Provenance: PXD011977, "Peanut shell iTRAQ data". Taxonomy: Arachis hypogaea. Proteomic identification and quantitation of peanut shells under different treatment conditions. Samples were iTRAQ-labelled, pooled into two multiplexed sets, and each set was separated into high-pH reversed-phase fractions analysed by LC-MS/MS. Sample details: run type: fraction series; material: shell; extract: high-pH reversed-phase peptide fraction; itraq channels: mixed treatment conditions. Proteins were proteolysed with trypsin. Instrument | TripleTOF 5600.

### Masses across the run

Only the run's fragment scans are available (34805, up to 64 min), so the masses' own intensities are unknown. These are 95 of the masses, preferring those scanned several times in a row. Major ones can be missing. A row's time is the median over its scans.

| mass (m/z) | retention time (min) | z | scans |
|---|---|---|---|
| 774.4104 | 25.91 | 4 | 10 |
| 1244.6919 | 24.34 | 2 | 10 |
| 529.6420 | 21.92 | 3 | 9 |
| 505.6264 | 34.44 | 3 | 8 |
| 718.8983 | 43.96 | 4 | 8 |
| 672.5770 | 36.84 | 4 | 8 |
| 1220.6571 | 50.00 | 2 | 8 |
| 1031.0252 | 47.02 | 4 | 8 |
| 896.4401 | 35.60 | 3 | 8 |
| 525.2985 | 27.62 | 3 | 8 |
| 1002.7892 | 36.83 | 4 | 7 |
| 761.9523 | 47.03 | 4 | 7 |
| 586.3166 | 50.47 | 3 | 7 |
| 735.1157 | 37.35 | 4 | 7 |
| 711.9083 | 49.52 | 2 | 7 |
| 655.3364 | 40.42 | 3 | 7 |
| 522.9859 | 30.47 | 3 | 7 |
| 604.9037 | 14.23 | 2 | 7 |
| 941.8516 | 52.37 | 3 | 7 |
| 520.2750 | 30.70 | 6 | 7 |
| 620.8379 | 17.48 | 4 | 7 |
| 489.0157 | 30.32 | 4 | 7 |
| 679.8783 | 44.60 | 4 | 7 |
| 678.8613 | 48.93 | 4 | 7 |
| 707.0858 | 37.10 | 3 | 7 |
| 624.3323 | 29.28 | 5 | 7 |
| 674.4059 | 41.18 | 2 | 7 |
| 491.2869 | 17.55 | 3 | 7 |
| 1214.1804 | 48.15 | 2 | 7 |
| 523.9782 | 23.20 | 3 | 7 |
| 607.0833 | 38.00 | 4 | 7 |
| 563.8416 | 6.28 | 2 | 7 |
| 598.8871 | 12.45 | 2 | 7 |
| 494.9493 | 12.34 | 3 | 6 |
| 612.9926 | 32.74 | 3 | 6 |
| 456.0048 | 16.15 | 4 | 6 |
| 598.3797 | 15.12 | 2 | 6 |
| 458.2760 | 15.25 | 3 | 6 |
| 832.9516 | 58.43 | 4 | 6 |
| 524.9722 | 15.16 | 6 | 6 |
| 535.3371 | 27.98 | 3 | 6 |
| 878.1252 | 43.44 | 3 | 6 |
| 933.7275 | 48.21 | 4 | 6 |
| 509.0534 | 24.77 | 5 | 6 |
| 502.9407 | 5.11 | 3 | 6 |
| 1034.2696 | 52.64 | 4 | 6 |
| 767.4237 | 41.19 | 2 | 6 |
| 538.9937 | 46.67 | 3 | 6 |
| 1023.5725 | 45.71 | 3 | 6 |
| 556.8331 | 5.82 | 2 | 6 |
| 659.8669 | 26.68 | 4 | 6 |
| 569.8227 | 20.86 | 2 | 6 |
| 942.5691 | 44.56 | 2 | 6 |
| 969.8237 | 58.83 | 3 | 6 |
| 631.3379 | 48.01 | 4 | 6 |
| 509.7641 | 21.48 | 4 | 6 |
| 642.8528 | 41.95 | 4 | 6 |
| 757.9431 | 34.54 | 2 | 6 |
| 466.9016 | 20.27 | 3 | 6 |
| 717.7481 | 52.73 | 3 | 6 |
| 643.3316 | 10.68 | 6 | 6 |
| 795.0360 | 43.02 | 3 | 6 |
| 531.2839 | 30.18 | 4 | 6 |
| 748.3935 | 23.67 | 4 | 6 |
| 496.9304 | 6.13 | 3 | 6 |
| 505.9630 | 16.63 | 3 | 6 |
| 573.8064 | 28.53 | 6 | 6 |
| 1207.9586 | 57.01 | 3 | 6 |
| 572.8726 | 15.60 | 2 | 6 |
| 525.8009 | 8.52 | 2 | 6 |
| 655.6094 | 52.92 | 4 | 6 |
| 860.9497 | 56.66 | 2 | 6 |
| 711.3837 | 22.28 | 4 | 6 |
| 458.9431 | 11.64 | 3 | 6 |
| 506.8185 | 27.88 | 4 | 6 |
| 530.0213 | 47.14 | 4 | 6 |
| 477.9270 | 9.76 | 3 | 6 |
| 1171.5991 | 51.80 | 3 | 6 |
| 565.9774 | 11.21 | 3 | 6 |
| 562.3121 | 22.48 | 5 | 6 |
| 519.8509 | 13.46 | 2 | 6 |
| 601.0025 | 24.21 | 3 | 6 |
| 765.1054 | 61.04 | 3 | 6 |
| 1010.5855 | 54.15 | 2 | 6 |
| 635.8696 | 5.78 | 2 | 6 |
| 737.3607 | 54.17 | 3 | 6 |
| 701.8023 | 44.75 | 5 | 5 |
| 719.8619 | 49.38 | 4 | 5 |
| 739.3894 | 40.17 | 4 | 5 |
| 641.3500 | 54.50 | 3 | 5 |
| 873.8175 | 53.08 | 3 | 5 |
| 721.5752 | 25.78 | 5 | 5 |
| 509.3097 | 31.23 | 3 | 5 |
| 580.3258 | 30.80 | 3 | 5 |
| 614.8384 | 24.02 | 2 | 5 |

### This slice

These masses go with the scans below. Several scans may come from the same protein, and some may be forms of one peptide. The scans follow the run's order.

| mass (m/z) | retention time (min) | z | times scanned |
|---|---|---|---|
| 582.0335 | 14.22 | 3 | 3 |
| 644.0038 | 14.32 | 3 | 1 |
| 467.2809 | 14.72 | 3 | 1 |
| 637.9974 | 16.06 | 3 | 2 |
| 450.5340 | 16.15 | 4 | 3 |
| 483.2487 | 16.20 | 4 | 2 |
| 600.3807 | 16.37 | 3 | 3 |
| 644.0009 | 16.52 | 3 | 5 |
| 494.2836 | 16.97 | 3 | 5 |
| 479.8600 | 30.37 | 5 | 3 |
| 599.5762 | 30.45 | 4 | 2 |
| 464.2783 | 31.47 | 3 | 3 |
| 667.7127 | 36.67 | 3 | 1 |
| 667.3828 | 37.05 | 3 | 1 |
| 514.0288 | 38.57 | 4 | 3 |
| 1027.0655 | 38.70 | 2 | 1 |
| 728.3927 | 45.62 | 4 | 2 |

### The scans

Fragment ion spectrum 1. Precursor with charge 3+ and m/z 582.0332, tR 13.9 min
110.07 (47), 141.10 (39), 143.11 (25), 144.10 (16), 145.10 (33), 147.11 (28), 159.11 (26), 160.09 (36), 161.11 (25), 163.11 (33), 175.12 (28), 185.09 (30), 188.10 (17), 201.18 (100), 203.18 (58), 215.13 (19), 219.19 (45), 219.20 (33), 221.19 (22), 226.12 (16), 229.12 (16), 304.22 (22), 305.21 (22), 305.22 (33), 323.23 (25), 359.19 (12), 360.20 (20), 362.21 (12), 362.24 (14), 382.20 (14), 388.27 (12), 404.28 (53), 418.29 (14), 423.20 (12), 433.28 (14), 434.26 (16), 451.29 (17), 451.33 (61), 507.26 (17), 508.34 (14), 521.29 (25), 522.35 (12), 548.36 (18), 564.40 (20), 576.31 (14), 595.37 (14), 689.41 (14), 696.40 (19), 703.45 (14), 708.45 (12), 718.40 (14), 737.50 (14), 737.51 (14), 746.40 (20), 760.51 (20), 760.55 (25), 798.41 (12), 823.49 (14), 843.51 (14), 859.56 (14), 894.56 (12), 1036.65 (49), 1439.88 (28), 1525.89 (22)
Proposed peptide: [iTRAQ8plex]-K[iTRAQ8plex]LADLSGK[iTRAQ8plex] (prob. 90%)
Identified fragments: y1 (451.33) | y2 (508.34) | y3 (595.37) | y4 (708.45) | y5 (823.49) | b1 (737.51) | b4 (1036.65)

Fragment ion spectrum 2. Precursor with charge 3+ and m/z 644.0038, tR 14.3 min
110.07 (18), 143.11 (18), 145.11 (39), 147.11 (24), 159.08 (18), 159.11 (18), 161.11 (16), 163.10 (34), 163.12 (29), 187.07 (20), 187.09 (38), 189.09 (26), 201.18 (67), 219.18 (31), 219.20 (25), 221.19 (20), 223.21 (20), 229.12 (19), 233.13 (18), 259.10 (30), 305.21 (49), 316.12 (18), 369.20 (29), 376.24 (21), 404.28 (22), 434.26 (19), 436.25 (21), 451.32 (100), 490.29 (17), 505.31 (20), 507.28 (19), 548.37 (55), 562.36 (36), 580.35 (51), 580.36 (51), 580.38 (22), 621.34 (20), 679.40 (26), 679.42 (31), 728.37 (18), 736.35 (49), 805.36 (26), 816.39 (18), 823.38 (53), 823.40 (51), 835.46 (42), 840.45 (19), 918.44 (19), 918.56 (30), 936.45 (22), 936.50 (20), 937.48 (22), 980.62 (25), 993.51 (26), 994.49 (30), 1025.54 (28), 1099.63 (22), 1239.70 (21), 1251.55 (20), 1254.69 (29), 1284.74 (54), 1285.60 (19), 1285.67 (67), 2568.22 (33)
Proposed peptide: [iTRAQ8plex]-MANDSIGEEVEK[iTRAQ8plex] (prob. 99%)
Identified fragments: y1 (451.32) | y2 (580.36) | y3 (679.42) | b1 (436.25) | b3 (621.34) | b4 (736.35) | b5 (823.40) | b7 (993.51) | y2-H2O (562.36) | whole tag (305.21)

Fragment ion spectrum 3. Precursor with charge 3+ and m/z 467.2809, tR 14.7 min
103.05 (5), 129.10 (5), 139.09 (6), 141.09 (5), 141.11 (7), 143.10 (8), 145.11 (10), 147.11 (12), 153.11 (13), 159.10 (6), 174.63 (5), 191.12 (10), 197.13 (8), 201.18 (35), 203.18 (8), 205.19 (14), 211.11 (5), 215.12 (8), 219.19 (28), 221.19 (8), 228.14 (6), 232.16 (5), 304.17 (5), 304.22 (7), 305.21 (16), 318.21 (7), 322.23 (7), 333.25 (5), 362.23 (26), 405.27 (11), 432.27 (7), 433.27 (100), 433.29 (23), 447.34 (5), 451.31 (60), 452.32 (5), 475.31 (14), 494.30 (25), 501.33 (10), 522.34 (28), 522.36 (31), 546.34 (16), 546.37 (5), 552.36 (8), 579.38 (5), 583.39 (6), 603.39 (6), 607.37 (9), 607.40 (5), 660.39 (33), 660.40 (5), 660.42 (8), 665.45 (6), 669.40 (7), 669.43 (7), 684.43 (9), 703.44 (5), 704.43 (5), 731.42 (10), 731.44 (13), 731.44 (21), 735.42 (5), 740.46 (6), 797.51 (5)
Proposed peptide: [iTRAQ8plex]-QINAFAK[iTRAQ8plex] (prob. 75%); another sequence or form (prob. 25%)
Identified fragments: y1 (451.31) | y2 (522.36) | y3 (669.43) | y4 (740.46) | b1 (433.27) | b3 (660.40) | b4 (731.44) | a1 (405.27) | a4 (703.44)

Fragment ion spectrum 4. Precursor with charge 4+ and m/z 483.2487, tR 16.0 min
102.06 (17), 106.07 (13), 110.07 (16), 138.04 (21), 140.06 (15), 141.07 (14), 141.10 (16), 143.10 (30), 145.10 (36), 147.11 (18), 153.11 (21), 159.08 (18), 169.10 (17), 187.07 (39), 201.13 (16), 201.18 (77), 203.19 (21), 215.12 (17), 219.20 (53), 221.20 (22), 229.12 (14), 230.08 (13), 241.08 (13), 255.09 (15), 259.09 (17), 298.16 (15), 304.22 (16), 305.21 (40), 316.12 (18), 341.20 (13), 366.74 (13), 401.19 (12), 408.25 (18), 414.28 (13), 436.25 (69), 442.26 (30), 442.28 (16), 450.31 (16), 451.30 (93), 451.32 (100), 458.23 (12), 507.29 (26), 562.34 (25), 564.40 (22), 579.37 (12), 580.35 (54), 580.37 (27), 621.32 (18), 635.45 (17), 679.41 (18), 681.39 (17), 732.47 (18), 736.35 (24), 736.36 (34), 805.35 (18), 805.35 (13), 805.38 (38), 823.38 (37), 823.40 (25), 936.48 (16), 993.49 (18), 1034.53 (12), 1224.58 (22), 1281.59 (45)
The same neutral mass as scan 2, at another charge, but 2 min later. The peaks in common include that scan's b1, b4, b5, b7, y1 and y2.
Proposed peptide: [iTRAQ8plex]-MANDSIGEEVEK[iTRAQ8plex] (prob. 99%)
Identified fragments: y1 (451.32) | y2 (580.35) | b1 (436.25) | b2 (507.29) | b4 (736.36) | b5 (823.40) | b6 (936.48) | b7 (993.49) | b5-H2O (805.38) | a1 (408.25) | whole tag (305.21)

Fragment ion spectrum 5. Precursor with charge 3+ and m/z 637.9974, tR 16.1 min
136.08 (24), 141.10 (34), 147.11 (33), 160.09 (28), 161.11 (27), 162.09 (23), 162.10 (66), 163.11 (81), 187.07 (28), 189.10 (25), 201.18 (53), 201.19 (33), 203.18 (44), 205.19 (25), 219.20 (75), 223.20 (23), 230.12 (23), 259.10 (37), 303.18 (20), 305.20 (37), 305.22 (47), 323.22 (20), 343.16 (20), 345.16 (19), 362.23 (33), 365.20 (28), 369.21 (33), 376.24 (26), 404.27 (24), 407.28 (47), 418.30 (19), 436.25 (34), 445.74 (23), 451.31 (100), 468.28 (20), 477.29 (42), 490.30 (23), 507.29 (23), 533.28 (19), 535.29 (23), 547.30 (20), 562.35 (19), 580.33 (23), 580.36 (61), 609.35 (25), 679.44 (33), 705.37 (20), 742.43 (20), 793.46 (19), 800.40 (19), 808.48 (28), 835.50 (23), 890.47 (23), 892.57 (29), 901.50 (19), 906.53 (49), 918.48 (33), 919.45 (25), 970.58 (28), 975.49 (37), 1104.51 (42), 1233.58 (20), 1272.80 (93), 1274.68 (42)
Compared with scan 4, this peptide measures about 18.00 Da lighter. Shared peaks include that scan's b1, b2, y1 and y2. Moved by the same mass: scan 4's b6 to 918.48, b7 to 975.49.
Proposed peptide: [iTRAQ8plex]-MAND[Dehydrated]SIGEEVEK[iTRAQ8plex] (prob. 65%); [iTRAQ8plex]-MANDS[Dehydrated]IGEEVEK[iTRAQ8plex] (prob. 15%); another sequence or form (prob. 20%)
The peaks do not settle the modification site.
Identified fragments (top candidate): y1 (451.31) | y2 (580.36) | y3 (679.44) | y4 (808.48) | b1 (436.25) | b2 (507.29) | b6 (918.48) | b7 (975.49) | b8 (1104.51) | b9 (1233.58) | y2-H2O (562.35)

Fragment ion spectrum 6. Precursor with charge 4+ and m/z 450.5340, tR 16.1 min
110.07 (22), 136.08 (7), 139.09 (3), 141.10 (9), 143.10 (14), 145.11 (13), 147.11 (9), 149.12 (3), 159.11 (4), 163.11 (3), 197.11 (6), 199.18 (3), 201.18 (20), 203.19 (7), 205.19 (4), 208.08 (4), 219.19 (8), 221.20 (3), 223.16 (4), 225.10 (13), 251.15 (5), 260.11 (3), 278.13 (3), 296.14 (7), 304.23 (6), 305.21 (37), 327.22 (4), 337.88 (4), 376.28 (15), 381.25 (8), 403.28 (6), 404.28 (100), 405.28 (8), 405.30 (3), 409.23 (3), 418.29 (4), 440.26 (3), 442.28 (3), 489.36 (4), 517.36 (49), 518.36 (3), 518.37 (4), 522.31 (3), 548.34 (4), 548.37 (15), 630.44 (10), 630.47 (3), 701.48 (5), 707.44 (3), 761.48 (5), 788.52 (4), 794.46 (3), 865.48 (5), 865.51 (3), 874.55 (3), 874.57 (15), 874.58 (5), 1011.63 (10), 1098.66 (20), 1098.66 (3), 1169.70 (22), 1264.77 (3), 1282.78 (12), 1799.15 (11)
Proposed peptide: [iTRAQ8plex]-VILASHLGRPK[iTRAQ8plex] (prob. 99%)
Identified fragments: y2 (548.37) | y4 (761.48) | y4 2+ (381.25) | y5 (874.58) | y6 (1011.63) | y6 3+ (337.88) | y7 (1098.66) | y8 (1169.70) | y9 (1282.78) | b1 (404.28) | b2 (517.36) | b3 (630.44) | b4 (701.48) | b5 (788.52) | b8 2+ (548.34) | y9-H2O (1264.77) | a1 (376.28) | p (1799.15) | int(HL-CO) (223.16) | int(HL) (251.15) | int(ASH-H2O) (278.13) | int(ASH) (296.14) | imm H (110.07) | whole tag (305.21)

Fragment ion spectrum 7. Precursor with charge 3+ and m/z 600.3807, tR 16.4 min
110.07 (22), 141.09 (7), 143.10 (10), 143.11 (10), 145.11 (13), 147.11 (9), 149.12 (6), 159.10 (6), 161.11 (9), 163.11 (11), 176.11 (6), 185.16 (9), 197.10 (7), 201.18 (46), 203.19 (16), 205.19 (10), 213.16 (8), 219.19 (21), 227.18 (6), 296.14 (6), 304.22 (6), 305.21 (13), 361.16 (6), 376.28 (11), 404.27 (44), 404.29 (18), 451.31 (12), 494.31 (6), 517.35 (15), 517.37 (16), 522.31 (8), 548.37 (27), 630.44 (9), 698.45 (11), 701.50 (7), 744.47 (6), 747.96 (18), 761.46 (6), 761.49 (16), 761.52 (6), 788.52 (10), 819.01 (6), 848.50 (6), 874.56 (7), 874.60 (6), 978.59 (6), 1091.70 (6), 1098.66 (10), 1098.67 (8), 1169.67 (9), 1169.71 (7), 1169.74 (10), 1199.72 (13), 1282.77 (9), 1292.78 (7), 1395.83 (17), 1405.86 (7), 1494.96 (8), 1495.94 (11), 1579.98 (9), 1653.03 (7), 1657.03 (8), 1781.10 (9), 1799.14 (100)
The same neutral mass as scan 6, in a different charge state and at about the same time. Shared peaks include scan 6's b3, b5, y2, y4, y5, y7, y8 and y9.
Proposed peptide: [iTRAQ8plex]-VILASHLGRPK[iTRAQ8plex] (prob. 99%)
Identified fragments: y1 (451.31) | y2 (548.37) | y4 (761.49) | y5 (874.56) | y7 (1098.66) | y8 (1169.71) | y9 (1282.77) | y10 2+ (698.45) | b1 (404.27) | b2 (517.37) | b3 (630.44) | b4 (701.50) | b5 (788.52) | y4-NH3 (744.47) | a1 (376.28) | p (1799.14) | imm H (110.07) | whole tag (305.21)

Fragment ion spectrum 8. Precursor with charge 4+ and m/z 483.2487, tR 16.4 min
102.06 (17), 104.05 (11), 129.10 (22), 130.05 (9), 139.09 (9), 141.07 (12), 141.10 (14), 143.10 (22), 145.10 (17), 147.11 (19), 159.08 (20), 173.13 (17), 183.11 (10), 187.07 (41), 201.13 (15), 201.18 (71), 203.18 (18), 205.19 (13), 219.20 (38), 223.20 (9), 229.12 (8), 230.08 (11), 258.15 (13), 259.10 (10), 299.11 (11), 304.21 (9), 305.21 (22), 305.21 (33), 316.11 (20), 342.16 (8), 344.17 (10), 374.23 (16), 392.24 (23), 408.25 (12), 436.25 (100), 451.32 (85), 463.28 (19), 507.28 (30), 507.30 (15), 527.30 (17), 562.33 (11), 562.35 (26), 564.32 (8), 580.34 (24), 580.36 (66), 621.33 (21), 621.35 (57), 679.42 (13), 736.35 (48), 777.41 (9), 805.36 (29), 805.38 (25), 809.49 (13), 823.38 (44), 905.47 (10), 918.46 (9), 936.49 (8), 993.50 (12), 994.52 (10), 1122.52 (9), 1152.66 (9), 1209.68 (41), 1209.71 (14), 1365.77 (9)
The same precursor as scan 4 and at about the same time. Shared peaks include that scan's b1, b2, b4, b5, b6, b7, y1 and y2.
Proposed peptide: [iTRAQ8plex]-MANDSIGEEVEK[iTRAQ8plex] (prob. 99%)
Identified fragments: y1 (451.32) | y2 (580.36) | y3 (679.42) | y6 (994.52) | b1 (436.25) | b2 (507.28) | b3 (621.33) | b4 (736.35) | b5 (823.38) | b6 (936.49) | b7 (993.50) | b8 (1122.52) | y2-H2O (562.35) | b5-H2O (805.38) | b6-H2O (918.46) | a1 (408.25) | imm M (104.05) | whole tag (305.21)
Likely also present: [iTRAQ8plex]-SATGVGVMLSDRK[iTRAQ8plex], charge 4, m/z 483.02; its peaks: b2 (463.28) | b3 (564.32) | y7 (1152.66) | y8 (1209.68) | y10 (1365.77)

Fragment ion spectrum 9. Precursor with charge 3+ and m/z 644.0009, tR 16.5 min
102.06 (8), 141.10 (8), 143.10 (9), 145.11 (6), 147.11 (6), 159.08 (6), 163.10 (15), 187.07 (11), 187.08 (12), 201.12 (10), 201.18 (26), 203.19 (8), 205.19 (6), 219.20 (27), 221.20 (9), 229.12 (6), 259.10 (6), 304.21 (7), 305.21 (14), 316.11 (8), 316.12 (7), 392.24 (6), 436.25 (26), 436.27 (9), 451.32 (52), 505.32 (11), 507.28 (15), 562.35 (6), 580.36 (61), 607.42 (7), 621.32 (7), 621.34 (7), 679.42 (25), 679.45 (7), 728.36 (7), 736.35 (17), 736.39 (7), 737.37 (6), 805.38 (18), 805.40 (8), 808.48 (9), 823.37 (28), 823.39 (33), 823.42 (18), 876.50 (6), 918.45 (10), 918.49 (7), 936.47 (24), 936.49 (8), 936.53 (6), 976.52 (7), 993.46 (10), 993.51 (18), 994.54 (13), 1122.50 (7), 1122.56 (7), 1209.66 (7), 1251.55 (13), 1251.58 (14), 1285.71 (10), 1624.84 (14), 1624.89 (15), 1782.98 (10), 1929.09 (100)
The same precursor as scan 2, but 2 min later. Recurring here: that scan's b1, b3, b4, b5, b7, y1, y2 and y3.
Proposed peptide: [iTRAQ8plex]-MANDSIGEEVEK[iTRAQ8plex] (prob. 99%)
Identified fragments: y1 (451.32) | y2 (580.36) | y3 (679.42) | y4 (808.48) | y6 (994.54) | b1 (436.25) | b2 (507.28) | b3 (621.34) | b4 (736.35) | b5 (823.39) | b6 (936.47) | b7 (993.51) | b8 (1122.56) | b9 (1251.58) | y2-H2O (562.35) | y6-H2O (976.52) | b5-H2O (805.38) | b6-H2O (918.45) | int(GEE) (316.11) | whole tag (305.21)

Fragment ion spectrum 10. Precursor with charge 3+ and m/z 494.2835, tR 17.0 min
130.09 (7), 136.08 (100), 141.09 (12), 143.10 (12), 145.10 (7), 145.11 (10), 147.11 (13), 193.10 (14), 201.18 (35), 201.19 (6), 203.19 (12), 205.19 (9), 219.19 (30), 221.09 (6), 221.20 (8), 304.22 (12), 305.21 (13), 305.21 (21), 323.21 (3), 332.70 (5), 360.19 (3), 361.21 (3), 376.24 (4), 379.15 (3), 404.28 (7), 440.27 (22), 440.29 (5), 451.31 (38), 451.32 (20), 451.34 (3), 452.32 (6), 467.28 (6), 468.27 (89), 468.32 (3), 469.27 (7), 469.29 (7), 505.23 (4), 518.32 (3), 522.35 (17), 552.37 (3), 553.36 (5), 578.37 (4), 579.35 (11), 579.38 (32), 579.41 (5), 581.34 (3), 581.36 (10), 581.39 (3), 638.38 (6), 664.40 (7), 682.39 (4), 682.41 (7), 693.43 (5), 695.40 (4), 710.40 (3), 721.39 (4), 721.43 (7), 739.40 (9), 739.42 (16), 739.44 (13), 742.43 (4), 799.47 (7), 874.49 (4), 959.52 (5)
Proposed peptide: [iTRAQ8plex]-YLTGYGAK[iTRAQ8plex] (prob. 99%)
Identified fragments: y1 (451.32) | y2 (522.35) | y3 (579.38) | y4 (742.43) | y5 (799.47) | b1 (468.27) | b2 (581.36) | b3 (682.41) | b4 (739.42) | b6 (959.52) | b3-H2O (664.40) | b4-H2O (721.43) | a1 (440.27) | a2 (553.36) | int(GY-CO) (193.10) | int(GY) (221.09) | imm Y (136.08) | whole tag (305.21)

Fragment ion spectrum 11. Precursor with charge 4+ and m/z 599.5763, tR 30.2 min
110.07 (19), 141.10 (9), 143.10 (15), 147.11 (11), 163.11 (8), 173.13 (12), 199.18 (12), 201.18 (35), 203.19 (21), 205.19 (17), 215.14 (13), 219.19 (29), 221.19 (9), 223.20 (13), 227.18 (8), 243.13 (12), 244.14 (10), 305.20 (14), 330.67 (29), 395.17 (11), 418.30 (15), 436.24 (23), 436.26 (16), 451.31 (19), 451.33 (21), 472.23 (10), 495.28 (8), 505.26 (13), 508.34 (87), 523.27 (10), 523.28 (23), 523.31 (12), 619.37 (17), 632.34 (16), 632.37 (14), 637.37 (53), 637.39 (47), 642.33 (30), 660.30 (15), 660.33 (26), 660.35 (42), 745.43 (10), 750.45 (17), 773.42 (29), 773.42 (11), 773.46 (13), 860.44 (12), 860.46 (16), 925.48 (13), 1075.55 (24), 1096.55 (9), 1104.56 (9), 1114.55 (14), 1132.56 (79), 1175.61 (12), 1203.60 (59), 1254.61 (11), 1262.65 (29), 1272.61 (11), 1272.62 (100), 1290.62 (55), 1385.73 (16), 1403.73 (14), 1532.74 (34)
Proposed peptide: [iTRAQ8plex]-MSHISTGGGASLELLEGK[iTRAQ8plex] (prob. 99%)
Identified fragments: y1 (451.33) | y2 (508.34) | y3 (637.39) | y4 (750.45) | y9 2+ (632.37) | b1 (436.24) | b2 (523.28) | b3 (660.35) | b3 2+ (330.67) | b4 (773.42) | b5 (860.46) | b8 (1075.55) | b9 (1132.56) | b10 (1203.60) | b11 (1290.62) | b12 (1403.73) | b13 (1532.74) | y3-H2O (619.37) | b3-H2O (642.33) | b9-H2O (1114.55) | b11-H2O (1272.62) | b12-H2O (1385.73) | a2 (495.28) | a3 (632.34) | a4 (745.43) | a10 (1175.61) | a11 (1262.65) | int(LL-CO) (199.18) | int(LL) (227.18) | int(LE) (243.13)

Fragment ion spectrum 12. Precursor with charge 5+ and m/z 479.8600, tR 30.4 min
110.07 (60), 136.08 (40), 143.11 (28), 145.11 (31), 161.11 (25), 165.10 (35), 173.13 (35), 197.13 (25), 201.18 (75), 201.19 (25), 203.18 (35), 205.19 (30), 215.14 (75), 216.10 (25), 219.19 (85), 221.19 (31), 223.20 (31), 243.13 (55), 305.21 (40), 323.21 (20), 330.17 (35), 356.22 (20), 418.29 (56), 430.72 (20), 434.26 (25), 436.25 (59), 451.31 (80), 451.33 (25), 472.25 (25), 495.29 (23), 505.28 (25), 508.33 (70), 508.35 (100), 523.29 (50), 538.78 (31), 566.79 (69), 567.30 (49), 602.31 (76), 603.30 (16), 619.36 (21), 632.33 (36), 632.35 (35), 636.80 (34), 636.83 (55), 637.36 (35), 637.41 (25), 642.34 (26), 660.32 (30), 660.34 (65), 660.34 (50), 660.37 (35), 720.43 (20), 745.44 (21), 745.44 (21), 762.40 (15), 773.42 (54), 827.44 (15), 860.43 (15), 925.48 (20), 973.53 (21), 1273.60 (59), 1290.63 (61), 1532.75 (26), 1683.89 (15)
The same neutral mass as scan 11, in a different charge state and at about the same time. Shared peaks include that scan's b1, b2, b3, b4, b11, b13 and y2.
Proposed peptide: [iTRAQ8plex]-MSHISTGGGASLELLEGK[iTRAQ8plex] (prob. 99%)
Identified fragments: y1 (451.31) | y2 (508.35) | b1 (436.25) | b2 (523.29) | b3 (660.34) | b4 (773.42) | b9 2+ (566.79) | b10 2+ (602.31) | b11 (1290.63) | b13 (1532.75) | y3-H2O (619.36) | b2-H2O (505.28) | b3-H2O (642.34) | b6-H2O 2+ (472.25) | b11-H2O 2+ (636.83) | a2 (495.29) | a3 (632.35) | a4 (745.44) | int(TGG) (216.10) | int(SLE) (330.17) | int(LEL) (356.22) | imm H (110.07) | whole tag (305.21)

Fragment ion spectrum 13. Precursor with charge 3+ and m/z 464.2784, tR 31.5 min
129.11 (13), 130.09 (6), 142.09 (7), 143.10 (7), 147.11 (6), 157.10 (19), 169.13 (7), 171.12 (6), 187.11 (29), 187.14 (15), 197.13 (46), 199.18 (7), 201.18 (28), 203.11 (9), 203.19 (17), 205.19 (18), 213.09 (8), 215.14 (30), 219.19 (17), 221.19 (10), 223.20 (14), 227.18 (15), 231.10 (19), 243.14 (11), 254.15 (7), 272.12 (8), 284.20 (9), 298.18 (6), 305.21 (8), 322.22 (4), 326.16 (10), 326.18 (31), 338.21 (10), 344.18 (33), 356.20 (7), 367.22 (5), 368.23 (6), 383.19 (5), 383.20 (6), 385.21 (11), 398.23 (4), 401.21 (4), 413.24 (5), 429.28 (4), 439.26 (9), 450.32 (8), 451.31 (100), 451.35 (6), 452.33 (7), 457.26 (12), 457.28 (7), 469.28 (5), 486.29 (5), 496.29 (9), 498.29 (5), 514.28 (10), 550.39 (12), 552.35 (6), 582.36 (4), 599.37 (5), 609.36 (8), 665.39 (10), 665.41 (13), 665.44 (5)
Proposed peptide: LTELLGVDVK[iTRAQ8plex] (prob. 99%)
Identified fragments: y1 (451.31) | y2 (550.39) | y3 (665.41) | b2 (215.14) | b3 (344.18) | b4 (457.26) | b2-H2O (197.13) | b3-H2O (326.18) | b4-H2O (439.26) | b5-H2O (552.35) | b6-H2O (609.36) | a2 (187.14) | int(GVD) (272.12) | int(LGVD) (385.21) | int(ELLG) (413.24) | whole tag (305.21)

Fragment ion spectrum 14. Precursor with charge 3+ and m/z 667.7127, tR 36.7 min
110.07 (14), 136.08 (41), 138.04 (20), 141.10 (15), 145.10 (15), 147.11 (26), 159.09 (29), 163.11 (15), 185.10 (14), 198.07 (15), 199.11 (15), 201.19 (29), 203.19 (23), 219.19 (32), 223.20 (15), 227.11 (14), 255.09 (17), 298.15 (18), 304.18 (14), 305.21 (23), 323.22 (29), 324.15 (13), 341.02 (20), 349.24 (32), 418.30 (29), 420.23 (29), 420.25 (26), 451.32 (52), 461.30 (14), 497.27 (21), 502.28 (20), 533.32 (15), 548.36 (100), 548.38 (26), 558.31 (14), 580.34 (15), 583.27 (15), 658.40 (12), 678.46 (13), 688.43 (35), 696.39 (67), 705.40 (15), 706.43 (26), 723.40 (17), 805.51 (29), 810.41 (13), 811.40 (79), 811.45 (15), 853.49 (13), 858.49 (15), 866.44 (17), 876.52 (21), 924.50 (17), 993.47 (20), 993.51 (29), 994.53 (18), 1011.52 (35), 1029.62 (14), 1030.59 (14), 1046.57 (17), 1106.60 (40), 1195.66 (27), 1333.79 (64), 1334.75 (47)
Proposed peptide: [iTRAQ8plex]-DYIDISIAVGTPK[iTRAQ8plex] isolated at M+1 (prob. 99%)
Identified fragments: y1 (451.32) | y4 (706.43) | y5 (805.51) | b1 (420.25) | b3 (696.39) | b4 (811.40) | b5 (924.50) | b6 (1011.52) | b8 (1195.66) | y4-H2O (688.43) | b6-H2O (993.51) | b7-H2O (1106.60) | imm Y (136.08)

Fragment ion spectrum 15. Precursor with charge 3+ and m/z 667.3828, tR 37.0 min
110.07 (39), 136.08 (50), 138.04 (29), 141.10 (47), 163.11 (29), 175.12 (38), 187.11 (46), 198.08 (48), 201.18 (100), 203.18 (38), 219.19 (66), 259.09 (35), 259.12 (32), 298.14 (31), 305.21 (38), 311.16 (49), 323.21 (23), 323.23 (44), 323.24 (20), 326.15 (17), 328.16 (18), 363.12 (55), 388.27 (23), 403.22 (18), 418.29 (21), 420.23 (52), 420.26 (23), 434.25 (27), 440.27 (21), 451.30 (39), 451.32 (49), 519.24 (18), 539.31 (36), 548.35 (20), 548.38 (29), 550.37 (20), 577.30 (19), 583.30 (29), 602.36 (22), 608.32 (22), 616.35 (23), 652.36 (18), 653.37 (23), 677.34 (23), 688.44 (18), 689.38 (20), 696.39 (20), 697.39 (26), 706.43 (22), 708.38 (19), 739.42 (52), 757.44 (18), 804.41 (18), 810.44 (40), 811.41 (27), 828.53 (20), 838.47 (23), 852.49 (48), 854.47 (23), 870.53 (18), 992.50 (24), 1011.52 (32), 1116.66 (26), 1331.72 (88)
Proposed peptide: [iTRAQ8plex]-DYIDISIAVGTPK[iTRAQ8plex] (prob. 99%)
Identified fragments: y1 (451.32) | y2 (548.38) | y4 (706.43) | b1 (420.23) | b2 (583.30) | b3 (696.39) | b4 (811.41) | b6 (1011.52) | imm Y (136.08)

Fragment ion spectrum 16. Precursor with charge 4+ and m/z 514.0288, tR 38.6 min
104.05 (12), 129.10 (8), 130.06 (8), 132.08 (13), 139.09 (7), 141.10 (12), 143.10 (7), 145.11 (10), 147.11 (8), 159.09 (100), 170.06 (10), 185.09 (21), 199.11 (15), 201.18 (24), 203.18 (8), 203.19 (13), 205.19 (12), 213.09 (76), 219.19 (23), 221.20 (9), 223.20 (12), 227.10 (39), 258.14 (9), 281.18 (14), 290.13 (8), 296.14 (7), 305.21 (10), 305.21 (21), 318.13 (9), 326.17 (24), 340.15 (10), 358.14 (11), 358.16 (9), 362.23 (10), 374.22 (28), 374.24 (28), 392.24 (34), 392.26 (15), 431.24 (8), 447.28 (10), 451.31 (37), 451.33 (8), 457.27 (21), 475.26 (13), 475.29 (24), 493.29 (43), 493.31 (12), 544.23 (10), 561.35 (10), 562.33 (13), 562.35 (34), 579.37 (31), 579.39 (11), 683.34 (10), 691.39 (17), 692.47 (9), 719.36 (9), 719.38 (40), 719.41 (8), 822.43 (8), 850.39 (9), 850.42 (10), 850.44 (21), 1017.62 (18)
Proposed peptide: [iTRAQ8plex]-STPEMWPDLIQK[iTRAQ8plex] (prob. 99%)
Identified fragments: y1 (451.31) | y2 (579.37) | y3 (692.47) | y6 (1017.62) | b1 (392.24) | b2 (493.29) | b4 (719.38) | b5 (850.42) | y11-H2O 2+ (822.43) | b2-H2O (475.29) | a3 (562.35) | a4 (691.39) | int(PEM) (358.14) | imm M (104.05) | imm W (159.09) | whole tag (305.21)

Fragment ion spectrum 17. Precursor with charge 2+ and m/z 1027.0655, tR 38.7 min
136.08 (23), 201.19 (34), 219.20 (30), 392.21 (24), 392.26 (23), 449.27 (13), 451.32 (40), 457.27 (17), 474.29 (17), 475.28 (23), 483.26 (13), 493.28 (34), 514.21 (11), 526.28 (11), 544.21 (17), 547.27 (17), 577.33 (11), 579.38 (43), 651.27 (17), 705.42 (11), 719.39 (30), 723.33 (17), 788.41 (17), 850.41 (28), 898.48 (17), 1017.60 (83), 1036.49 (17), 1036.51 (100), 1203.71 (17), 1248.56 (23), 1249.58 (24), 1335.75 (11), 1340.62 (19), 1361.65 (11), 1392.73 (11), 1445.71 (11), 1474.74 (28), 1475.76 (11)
Same neutral mass as scan 16, at another charge and at about the same time. The peaks in common include scan 16's b4, y1 and y2.
Proposed peptide: [iTRAQ8plex]-STPEMWPDLIQK[iTRAQ8plex] (prob. 99%)
Identified fragments: y1 (451.32) | y2 (579.38) | y7 (1203.71) | b4 (719.39) | b6 (1036.51) | b9 (1361.65) | b10 (1474.74) | b2-H2O (475.28)

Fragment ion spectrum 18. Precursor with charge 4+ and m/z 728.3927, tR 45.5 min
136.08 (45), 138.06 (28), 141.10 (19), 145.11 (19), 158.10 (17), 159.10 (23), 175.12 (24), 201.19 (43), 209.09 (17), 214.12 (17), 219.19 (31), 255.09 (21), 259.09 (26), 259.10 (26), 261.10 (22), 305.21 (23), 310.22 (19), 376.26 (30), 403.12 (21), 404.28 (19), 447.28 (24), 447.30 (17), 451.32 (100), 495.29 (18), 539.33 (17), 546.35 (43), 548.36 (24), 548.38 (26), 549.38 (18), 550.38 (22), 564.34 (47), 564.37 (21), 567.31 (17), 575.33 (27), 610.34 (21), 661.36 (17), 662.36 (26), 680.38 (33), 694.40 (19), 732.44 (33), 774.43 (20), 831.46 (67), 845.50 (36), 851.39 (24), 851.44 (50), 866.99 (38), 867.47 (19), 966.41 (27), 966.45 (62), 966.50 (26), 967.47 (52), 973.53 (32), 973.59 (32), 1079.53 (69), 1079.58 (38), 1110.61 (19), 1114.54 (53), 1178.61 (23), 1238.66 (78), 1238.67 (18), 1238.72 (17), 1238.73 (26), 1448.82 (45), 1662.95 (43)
Proposed peptide: [iTRAQ8plex]-AAVN[Deamidated]ALQHQPIVNAVIDGDDIIYR (prob. 90%)
Identified fragments: y7 (851.44) | y8 (966.45) | y9 (1079.53) | y10 (1178.61) | b2 (447.28) | b3 (546.35) | b6 (845.50) | b8 (1110.61) | b9 (1238.67) | b11 (1448.82) | b12 2+ (774.43) | b13 2+ (831.46) | b14 2+ (866.99) | y5-H2O (661.36) | y5-NH3 (662.36) | int(PIVNA) (495.29) | imm Y (136.08) | whole tag (305.21)

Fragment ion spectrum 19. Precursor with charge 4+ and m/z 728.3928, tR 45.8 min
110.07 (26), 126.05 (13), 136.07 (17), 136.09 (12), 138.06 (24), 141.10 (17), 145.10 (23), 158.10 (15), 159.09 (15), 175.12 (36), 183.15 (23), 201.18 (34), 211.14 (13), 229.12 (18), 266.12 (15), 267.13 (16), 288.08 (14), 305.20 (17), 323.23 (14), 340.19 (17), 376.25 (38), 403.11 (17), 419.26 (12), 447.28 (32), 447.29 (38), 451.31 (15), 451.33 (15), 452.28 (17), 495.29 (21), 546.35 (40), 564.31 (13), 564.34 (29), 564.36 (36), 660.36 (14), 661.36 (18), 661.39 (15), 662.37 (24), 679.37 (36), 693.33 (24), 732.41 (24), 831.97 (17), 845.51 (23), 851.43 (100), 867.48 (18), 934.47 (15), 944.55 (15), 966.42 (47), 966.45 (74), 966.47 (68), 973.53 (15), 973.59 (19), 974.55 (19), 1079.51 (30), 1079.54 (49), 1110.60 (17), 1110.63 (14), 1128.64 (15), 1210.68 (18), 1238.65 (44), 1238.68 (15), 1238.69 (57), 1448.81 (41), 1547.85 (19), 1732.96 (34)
Same precursor as scan 18 and at about the same time. The peaks in common include that scan's b3, b6, b8, b9, b11, y7, y8 and y9.
Proposed peptide: [iTRAQ8plex]-AAVN[Deamidated]ALQHQPIVNAVIDGDDIIYR (prob. 98%)
Identified fragments: y1 (175.12) | y4 (564.36) | y5 (679.37) | y7 (851.43) | y8 (966.45) | y9 (1079.54) | b1 (376.25) | b2 (447.29) | b3 (546.35) | b4 (661.39) | b5 (732.41) | b6 (845.51) | b8 (1110.63) | b9 (1238.68) | b11 (1448.81) | b14 (1732.96) | y1-NH3 (158.10) | y5-H2O (661.36) | a9 (1210.68) | int(QH) (266.12) | int(DGDD) (403.11) | int(PIVNA) (495.29) | imm H (110.07) | imm Y (136.07)

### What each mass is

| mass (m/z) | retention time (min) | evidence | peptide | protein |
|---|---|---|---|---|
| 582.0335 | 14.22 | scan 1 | [iTRAQ8plex]-K[iTRAQ8plex]LADLSGK[iTRAQ8plex] | Phosphoglycerate kinase (A0A444Y0J8) |
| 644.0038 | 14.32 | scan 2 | [iTRAQ8plex]-MANDSIGEEVEK[iTRAQ8plex] | Phosphoglycerate kinase (A0A444Y0J8) |
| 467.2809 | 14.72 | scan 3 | [iTRAQ8plex]-QINAFAK[iTRAQ8plex] (uncertain) | dihydrolipoyllysine-residue succinyltransferase (A0A445C3D4), if the peptide is right |
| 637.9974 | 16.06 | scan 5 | [iTRAQ8plex]-MAND[Dehydrated]SIGEEVEK[iTRAQ8plex] (site uncertain) | Phosphoglycerate kinase (A0A444Y0J8) |
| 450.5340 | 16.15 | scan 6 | [iTRAQ8plex]-VILASHLGRPK[iTRAQ8plex] | Phosphoglycerate kinase (A0A444Y0J8) |
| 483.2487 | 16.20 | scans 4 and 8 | [iTRAQ8plex]-MANDSIGEEVEK[iTRAQ8plex] | Phosphoglycerate kinase (A0A444Y0J8) |
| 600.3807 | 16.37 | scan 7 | [iTRAQ8plex]-VILASHLGRPK[iTRAQ8plex] | Phosphoglycerate kinase (A0A444Y0J8) |
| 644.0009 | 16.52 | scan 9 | [iTRAQ8plex]-MANDSIGEEVEK[iTRAQ8plex] | Phosphoglycerate kinase (A0A444Y0J8) |
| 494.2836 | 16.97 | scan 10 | [iTRAQ8plex]-YLTGYGAK[iTRAQ8plex] | Phosphoglycerate kinase (A0A444Y0J8) |
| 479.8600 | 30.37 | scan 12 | [iTRAQ8plex]-MSHISTGGGASLELLEGK[iTRAQ8plex] | Phosphoglycerate kinase (A0A444Y0J8) |
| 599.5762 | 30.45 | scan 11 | [iTRAQ8plex]-MSHISTGGGASLELLEGK[iTRAQ8plex] | Phosphoglycerate kinase (A0A444Y0J8) |
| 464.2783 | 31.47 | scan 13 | LTELLGVDVK[iTRAQ8plex] | Phosphoglycerate kinase (A0A444Y0J8) |
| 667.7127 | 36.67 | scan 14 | [iTRAQ8plex]-DYIDISIAVGTPK[iTRAQ8plex] isolated at M+1 | dihydrolipoyllysine-residue succinyltransferase (A0A445C3D4) |
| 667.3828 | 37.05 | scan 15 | [iTRAQ8plex]-DYIDISIAVGTPK[iTRAQ8plex] | dihydrolipoyllysine-residue succinyltransferase (A0A445C3D4) |
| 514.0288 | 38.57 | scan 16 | [iTRAQ8plex]-STPEMWPDLIQK[iTRAQ8plex] | Beta-galactosidase (A0A445BVV8) |
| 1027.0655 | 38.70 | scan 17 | [iTRAQ8plex]-STPEMWPDLIQK[iTRAQ8plex] | Beta-galactosidase (A0A445BVV8) |
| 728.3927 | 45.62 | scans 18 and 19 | [iTRAQ8plex]-AAVN[Deamidated]ALQHQPIVNAVIDGDDIIYR | dihydrolipoyllysine-residue succinyltransferase (A0A445C3D4) |

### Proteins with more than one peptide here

- Scans 1, 2, 4, 5, 6, 7, 8, 9, 10, 11, 12 and 13: 6 peptides of Phosphoglycerate kinase (Ahy_B08g090732, A0A444Y0J8). These scans cover residues 51-69, 84-105, 369-376 and 400-417 of its 428 residues.
- Scans 14, 15, 18 and 19: 2 peptides of dihydrolipoyllysine-residue succinyltransferase (Ahy_A07g031272, A0A445C3D4). These scans cover residues 307-343 of its 471 residues. Scan 3 may belong here too.